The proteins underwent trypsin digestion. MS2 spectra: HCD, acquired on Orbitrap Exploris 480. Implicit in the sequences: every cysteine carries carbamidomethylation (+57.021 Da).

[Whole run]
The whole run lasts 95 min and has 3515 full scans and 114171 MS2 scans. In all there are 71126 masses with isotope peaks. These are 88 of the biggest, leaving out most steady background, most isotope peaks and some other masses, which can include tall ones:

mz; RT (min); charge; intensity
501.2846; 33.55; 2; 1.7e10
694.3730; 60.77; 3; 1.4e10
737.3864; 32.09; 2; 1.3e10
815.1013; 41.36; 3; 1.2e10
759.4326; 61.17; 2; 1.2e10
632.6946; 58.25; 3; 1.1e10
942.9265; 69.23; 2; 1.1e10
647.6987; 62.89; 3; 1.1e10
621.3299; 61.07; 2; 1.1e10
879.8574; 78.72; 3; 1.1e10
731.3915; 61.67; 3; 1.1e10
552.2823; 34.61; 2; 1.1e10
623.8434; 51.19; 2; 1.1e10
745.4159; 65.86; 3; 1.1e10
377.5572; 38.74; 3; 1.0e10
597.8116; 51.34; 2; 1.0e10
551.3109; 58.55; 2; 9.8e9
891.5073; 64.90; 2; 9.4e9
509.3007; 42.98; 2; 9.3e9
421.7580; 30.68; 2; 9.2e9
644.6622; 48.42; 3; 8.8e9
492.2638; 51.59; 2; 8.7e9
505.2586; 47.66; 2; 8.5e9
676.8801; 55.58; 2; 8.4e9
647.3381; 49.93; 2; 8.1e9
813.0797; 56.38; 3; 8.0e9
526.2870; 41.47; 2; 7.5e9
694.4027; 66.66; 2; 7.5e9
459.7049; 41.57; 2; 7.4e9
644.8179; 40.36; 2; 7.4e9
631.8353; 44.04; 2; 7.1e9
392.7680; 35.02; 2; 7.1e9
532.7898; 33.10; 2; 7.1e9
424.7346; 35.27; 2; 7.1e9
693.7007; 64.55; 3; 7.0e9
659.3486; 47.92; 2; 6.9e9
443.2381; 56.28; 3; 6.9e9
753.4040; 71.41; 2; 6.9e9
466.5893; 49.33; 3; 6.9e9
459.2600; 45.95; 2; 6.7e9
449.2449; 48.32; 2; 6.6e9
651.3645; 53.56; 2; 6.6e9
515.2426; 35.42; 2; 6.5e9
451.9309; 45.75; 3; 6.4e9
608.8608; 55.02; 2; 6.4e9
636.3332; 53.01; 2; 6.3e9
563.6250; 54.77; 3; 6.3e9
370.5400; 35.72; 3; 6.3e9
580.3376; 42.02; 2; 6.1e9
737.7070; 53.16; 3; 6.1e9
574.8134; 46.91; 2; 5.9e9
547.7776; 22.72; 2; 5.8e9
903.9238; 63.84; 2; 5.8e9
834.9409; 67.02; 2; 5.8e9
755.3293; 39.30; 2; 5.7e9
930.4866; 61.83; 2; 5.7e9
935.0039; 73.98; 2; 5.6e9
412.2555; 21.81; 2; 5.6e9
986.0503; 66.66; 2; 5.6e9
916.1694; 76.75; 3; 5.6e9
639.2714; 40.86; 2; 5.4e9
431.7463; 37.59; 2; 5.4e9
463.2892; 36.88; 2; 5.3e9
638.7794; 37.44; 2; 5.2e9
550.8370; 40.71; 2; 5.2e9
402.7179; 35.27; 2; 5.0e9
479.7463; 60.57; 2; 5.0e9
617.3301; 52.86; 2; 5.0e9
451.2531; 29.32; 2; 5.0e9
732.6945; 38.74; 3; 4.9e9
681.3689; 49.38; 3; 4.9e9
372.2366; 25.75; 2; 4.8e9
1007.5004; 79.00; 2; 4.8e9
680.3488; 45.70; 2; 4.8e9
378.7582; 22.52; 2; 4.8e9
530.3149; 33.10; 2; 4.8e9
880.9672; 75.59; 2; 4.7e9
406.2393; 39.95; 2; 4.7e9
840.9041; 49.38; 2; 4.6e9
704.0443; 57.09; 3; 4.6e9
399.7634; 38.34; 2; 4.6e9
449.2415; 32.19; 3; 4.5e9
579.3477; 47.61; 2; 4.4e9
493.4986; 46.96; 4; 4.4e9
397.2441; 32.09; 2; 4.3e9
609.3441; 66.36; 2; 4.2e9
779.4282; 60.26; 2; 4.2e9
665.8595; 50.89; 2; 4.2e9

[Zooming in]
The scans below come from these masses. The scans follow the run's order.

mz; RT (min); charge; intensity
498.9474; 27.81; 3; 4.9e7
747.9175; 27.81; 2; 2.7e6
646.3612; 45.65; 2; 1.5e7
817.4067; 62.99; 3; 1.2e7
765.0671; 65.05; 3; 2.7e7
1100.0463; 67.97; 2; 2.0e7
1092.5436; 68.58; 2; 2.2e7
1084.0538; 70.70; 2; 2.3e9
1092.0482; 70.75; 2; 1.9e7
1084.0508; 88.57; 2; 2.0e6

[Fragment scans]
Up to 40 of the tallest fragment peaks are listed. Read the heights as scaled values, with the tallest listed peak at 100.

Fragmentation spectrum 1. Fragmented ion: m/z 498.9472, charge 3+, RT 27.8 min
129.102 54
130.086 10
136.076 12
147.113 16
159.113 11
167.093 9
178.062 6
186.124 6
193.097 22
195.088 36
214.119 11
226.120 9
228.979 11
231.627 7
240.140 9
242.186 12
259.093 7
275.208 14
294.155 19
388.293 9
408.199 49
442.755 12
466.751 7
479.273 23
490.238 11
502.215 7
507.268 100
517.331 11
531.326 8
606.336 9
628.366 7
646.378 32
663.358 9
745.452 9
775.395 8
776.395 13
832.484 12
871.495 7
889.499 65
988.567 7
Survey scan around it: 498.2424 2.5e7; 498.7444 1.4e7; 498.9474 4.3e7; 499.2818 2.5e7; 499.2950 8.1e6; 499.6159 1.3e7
Suggested sequence: GHVNVVGSVEELKK (very high)
Explained peaks: [(129.102, "y1-H2O"), (130.086, "y1-NH3"), (147.113, "y1"), (167.093, "a2"), (186.124, "internal-VN-CO"), (195.088, "b2"), (214.119, "internal-VN"), (242.186, "internal-LK"), (259.093, "internal-EE"), (275.208, "y2"), (294.155, "b3"), (388.293, "y3"), (408.199, "b4"), (479.273, "a5"), (490.238, "b5-NH3"), (507.268, "b5"), (517.331, "y4"), (606.336, "b6"), (628.366, "y5-H2O"), (646.378, "y5"), (663.358, "b7"), (745.452, "y6"), (832.484, "y7"), (871.495, "y8-H2O"), (889.499, "y8"), (988.567, "y9")]

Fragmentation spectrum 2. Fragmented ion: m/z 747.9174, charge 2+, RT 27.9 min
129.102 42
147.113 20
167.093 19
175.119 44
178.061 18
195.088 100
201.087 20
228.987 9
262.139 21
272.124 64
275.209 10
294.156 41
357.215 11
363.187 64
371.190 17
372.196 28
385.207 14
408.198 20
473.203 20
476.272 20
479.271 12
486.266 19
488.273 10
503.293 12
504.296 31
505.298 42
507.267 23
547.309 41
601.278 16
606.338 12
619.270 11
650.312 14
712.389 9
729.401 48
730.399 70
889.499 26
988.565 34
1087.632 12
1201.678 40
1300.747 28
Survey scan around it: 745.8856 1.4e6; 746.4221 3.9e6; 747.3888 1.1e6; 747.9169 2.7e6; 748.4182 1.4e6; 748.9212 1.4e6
The same neutral mass as scan 1, in a different charge state and at about the same time. Recurring here: scan 1's b3, b4, b5, b6, y1, y2, y8 and y9.
Suggested sequence: GHVNVVGSVEELKK (very high)
Explained peaks: [(129.102, "y1-H2O"), (147.113, "y1"), (167.093, "a2"), (195.088, "b2"), (275.209, "y2"), (294.156, "b3"), (408.198, "b4"), (479.271, "a5"), (507.267, "b5"), (606.338, "b6"), (889.499, "y8"), (988.565, "y9"), (1087.632, "y10"), (1201.678, "y11"), (1300.747, "y12")]

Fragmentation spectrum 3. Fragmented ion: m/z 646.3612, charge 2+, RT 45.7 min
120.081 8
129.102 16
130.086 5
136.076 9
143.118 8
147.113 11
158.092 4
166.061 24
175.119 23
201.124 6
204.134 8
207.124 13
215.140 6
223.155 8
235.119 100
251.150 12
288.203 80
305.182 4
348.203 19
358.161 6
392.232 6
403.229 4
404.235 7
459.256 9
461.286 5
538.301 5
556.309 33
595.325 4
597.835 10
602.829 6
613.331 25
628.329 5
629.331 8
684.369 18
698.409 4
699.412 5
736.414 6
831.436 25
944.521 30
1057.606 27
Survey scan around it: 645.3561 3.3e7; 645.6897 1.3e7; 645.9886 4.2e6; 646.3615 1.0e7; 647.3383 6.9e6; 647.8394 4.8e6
Suggested sequence: PHLLFAGPPGTGK (very high)
Explained peaks: [(120.081, "imm(F)"), (129.102, "y1-H2O"), (130.086, "y1-NH3"), (147.113, "y1"), (204.134, "y2"), (207.124, "a2"), (223.155, "internal-HL-CO"), (235.119, "b2"), (251.150, "internal-HL"), (305.182, "y3"), (348.203, "b3"), (459.256, "y5"), (461.286, "b4"), (538.301, "y6-H2O"), (556.309, "y6"), (595.325, "y7-H2O"), (597.835, "y12(2+)"), (613.331, "y7"), (684.369, "y8"), (736.414, "b7"), (831.436, "y9"), (944.521, "y10"), (1057.606, "y11")]

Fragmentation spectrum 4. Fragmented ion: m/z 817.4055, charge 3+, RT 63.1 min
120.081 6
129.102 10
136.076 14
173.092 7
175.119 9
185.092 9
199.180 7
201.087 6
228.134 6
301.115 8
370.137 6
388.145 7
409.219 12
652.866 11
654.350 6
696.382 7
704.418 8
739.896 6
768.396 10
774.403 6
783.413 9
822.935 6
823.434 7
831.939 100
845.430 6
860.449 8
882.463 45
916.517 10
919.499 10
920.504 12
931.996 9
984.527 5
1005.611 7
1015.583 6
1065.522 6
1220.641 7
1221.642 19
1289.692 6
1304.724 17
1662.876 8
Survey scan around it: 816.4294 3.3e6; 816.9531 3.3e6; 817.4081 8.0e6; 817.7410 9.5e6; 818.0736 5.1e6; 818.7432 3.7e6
Suggested sequence: EASDGQVTPSSSPSDLLK[Methyl]LDFSR (low); or EASDGQVTPSSSPSDLLKLD[Methyl]FSR (very low)
Localization is not certain.
Explained peaks, assuming the first: [(120.081, "imm(F)"), (173.092, "a2"), (175.119, "y1"), (185.092, "internal-PS"), (201.087, "b2"), (228.134, "internal-QV"), (301.115, "internal-DGQ"), (388.145, "internal-SDGQ"), (409.219, "y3"), (652.866, "y11(2+)"), (696.382, "y12(2+)"), (739.896, "y13(2+)"), (774.403, "y14-H2O(2+)"), (783.413, "y14(2+)"), (822.935, "y15-H2O(2+)"), (823.434, "y15-H2O(2+) iso1"), (831.939, "y15(2+)"), (882.463, "y16(2+)"), (931.996, "y17(2+)"), (1005.611, "y8"), (1304.724, "y11"), (1662.876, "y15")]

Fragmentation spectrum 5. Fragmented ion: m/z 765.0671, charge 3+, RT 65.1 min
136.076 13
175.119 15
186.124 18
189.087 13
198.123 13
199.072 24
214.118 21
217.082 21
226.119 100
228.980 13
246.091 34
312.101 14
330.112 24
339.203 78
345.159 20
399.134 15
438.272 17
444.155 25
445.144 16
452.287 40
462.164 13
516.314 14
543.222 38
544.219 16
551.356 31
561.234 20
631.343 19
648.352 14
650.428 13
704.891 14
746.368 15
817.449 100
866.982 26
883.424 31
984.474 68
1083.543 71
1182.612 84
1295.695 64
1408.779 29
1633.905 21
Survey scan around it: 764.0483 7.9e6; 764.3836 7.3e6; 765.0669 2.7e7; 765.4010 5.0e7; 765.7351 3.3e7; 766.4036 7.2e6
Suggested sequence: ESMNVVPQIIVVTHDDEVLR (very high)
Explained peaks: [(175.119, "y1"), (186.124, "internal-NV-CO"), (189.087, "a2"), (198.123, "internal-PQ-CO"), (199.072, "b2-H2O"), (214.118, "internal-NV"), (217.082, "b2"), (226.119, "internal-PQ"), (246.091, "internal-MN"), (330.112, "b3-H2O"), (339.203, "internal-PQI"), (345.159, "internal-MNV"), (438.272, "internal-VPQI"), (444.155, "b4-H2O"), (452.287, "internal-PQII"), (462.164, "b4"), (516.314, "y4"), (543.222, "b5-H2O"), (551.356, "internal-PQIIV"), (561.234, "b5"), (631.343, "y5"), (648.352, "y11(2+)"), (650.428, "internal-PQIIVV"), (704.891, "y12(2+)"), (746.368, "y6"), (817.449, "y14(2+)"), (866.982, "y15(2+)"), (883.424, "y7"), (984.474, "y8"), (1083.543, "y9"), (1182.612, "y10"), (1295.695, "y11"), (1408.779, "y12"), (1633.905, "y14")]

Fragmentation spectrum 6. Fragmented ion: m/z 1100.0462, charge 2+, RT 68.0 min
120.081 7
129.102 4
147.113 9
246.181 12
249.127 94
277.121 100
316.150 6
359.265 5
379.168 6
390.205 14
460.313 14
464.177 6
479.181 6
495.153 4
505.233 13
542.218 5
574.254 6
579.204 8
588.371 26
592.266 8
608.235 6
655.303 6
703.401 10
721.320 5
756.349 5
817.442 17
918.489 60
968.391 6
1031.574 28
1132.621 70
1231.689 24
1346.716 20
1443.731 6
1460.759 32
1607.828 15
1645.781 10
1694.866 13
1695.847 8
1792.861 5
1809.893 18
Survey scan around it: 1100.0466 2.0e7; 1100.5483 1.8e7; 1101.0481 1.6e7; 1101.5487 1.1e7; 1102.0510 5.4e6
Suggested sequence: M[Dioxidation]LIDSFNDVTITNDGATIVK (high)
Explained peaks: [(120.081, "imm(F)"), (129.102, "y1-H2O"), (147.113, "y1"), (246.181, "y2"), (249.127, "a2"), (277.121, "b2"), (316.150, "internal-IDS"), (359.265, "y3"), (390.205, "b3"), (460.313, "y4"), (464.177, "internal-DSFN"), (505.233, "b4"), (574.254, "b5-H2O"), (588.371, "y6"), (592.266, "b5"), (703.401, "y7"), (721.320, "b6-H2O"), (817.442, "y8"), (918.489, "y9"), (1031.574, "y10"), (1132.621, "y11"), (1231.689, "y12"), (1346.716, "y13"), (1443.731, "y14-NH3"), (1460.759, "y14"), (1607.828, "y15"), (1694.866, "y16"), (1792.861, "y17-NH3"), (1809.893, "y17")]

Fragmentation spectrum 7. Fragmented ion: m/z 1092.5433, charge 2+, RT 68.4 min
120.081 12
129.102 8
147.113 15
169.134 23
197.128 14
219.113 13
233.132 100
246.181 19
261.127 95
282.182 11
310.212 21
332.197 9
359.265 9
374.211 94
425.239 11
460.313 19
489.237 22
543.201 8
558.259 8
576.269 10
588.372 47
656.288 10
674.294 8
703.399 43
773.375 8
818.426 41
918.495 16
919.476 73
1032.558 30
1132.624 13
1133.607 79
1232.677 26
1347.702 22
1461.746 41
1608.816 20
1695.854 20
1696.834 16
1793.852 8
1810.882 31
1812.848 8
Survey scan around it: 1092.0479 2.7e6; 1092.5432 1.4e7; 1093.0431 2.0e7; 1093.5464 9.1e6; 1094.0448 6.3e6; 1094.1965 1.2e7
Against scan 6, the neutral mass is about 15.01 Da lighter. Shared peaks include scan 6's y1, y2, y3, y4, y6 and y7.
Suggested sequence: M[Oxidation]LIDSFNDVTITN[Deamidated]DGATIVK (very high)
Explained peaks: [(120.081, "imm(F)"), (129.102, "y1-H2O"), (147.113, "y1"), (197.128, "b2-CH4SO"), (233.132, "a2"), (246.181, "y2"), (261.127, "b2"), (310.212, "b3-CH4SO"), (359.265, "y3"), (374.211, "b3"), (425.239, "b4-CH4SO"), (460.313, "y4"), (489.237, "b4"), (558.259, "b5-H2O"), (576.269, "b5"), (588.372, "y6"), (703.399, "y7"), (818.426, "y8"), (919.476, "y9"), (1032.558, "y10"), (1133.607, "y11"), (1232.677, "y12"), (1347.702, "y13"), (1461.746, "y14"), (1608.816, "y15"), (1695.854, "y16"), (1793.852, "y17-NH3"), (1810.882, "y17")]

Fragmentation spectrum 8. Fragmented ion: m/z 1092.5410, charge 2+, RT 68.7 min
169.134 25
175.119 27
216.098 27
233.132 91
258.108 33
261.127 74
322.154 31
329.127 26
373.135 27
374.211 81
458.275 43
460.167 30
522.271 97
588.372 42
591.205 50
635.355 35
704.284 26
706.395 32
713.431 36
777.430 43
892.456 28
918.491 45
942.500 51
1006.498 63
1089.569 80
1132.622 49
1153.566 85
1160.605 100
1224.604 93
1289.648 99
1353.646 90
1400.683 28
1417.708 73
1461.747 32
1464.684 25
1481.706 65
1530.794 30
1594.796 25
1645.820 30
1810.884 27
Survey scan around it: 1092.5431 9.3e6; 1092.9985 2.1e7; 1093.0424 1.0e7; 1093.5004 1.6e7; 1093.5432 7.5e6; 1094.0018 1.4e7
The same precursor as scan 7 and at about the same time. A modification may sit on another residue here, which would move the fragments between the two sites. Recurring here: that scan's b2, b3, y6, y14 and y17.
Suggested sequence: M[Oxidation]LIDSFN[Deamidated]DVTITNDGATIVK (high)
Explained peaks: [(233.132, "a2"), (261.127, "b2"), (374.211, "b3"), (588.372, "y6"), (918.491, "y9"), (1132.622, "y11"), (1461.747, "y14"), (1810.884, "y17")]

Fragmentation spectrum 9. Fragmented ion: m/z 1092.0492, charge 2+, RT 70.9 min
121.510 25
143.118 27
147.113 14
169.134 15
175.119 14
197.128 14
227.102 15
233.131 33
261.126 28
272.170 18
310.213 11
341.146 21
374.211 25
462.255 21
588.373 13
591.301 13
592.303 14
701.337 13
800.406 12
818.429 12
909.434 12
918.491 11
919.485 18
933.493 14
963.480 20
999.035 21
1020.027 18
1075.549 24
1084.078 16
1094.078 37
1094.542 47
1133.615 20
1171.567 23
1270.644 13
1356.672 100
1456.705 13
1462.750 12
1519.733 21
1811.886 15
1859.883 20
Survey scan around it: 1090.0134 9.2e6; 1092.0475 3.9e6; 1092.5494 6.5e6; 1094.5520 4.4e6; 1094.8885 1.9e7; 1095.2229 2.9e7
Relative to scan 8, this peptide measures about 0.98 Da lighter. Shared peaks include that scan's b2, b3, y6 and y9.
Suggested sequence: M[Oxidation]LIDSFNDVTITNDGATIVK (high)
Explained peaks: [(147.113, "y1"), (197.128, "b2-CH4SO"), (233.131, "a2"), (261.126, "b2"), (310.213, "b3-CH4SO"), (374.211, "b3"), (588.373, "y6"), (918.491, "y9")]

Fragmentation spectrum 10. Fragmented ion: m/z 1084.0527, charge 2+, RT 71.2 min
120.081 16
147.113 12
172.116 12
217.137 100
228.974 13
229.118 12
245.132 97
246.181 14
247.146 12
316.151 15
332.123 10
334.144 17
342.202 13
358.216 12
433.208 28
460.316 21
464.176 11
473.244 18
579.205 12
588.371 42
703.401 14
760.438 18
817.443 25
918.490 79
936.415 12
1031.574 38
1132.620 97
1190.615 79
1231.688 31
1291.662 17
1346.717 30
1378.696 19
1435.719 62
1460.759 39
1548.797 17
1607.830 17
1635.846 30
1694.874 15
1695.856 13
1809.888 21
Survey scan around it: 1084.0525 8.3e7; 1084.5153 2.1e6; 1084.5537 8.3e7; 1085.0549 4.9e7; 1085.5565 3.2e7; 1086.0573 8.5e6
Relative to scan 9, the neutral mass is about 15.99 Da lighter. Recurring here: scan 9's y1, y6 and y9. Moved by the same mass: that scan's b2 to 245.132, b3 to 358.216.
Suggested sequence: MLIDSFNDVTITNDGATIVK (very high)
Explained peaks: [(120.081, "imm(F)"), (147.113, "y1"), (217.137, "a2"), (229.118, "internal-ID"), (245.132, "b2"), (246.181, "y2"), (316.151, "internal-IDS"), (342.202, "internal-LID"), (358.216, "b3"), (460.316, "y4"), (464.176, "internal-DSFN"), (473.244, "b4"), (588.371, "y6"), (703.401, "y7"), (817.443, "y8"), (918.490, "y9"), (936.415, "b8"), (1031.574, "y10"), (1132.620, "y11"), (1231.688, "y12"), (1346.717, "y13"), (1460.759, "y14"), (1607.830, "y15"), (1694.874, "y16"), (1809.888, "y17")]

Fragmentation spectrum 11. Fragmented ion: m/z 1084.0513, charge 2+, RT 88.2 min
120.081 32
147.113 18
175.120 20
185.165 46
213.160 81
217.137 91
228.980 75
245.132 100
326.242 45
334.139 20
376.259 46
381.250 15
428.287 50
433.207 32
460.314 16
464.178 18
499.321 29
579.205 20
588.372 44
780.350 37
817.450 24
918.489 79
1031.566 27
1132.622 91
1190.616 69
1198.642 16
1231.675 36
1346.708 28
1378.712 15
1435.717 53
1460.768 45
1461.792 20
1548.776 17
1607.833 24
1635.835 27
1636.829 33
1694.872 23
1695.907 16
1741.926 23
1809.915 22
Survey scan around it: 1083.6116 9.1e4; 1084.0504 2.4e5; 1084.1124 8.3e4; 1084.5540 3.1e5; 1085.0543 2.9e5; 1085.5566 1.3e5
The same precursor as scan 10, but 17 min later. Shared peaks include scan 10's y10, y11, y12, y13, y14, y15, y16 and y17.
Suggested sequence: MLIDSFNDVTITNDGATIVK (very high)
Explained peaks: [(120.081, "imm(F)"), (147.113, "y1"), (185.165, "internal-IV-CO"), (213.160, "internal-IV"), (217.137, "a2"), (245.132, "b2"), (460.314, "y4"), (464.178, "internal-DSFN"), (588.372, "y6"), (817.450, "y8"), (918.489, "y9"), (1031.566, "y10"), (1132.622, "y11"), (1231.675, "y12"), (1346.708, "y13"), (1460.768, "y14"), (1607.833, "y15"), (1694.872, "y16"), (1809.915, "y17")]

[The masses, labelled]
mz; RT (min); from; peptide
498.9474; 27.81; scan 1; GHVNVVGSVEELKK
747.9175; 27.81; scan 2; GHVNVVGSVEELKK
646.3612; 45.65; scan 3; PHLLFAGPPGTGK
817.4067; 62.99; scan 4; EASDGQVTPSSSPSDLLK[Methyl]LDFSR (site uncertain)
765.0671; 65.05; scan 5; ESMNVVPQIIVVTHDDEVLR
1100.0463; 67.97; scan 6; M[Dioxidation]LIDSFNDVTITNDGATIVK
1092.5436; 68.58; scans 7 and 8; M[Oxidation]LIDSFNDVTITN[Deamidated]DGATIVK
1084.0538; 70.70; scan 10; MLIDSFNDVTITNDGATIVK
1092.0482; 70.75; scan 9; M[Oxidation]LIDSFNDVTITNDGATIVK
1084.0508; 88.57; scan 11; MLIDSFNDVTITNDGATIVK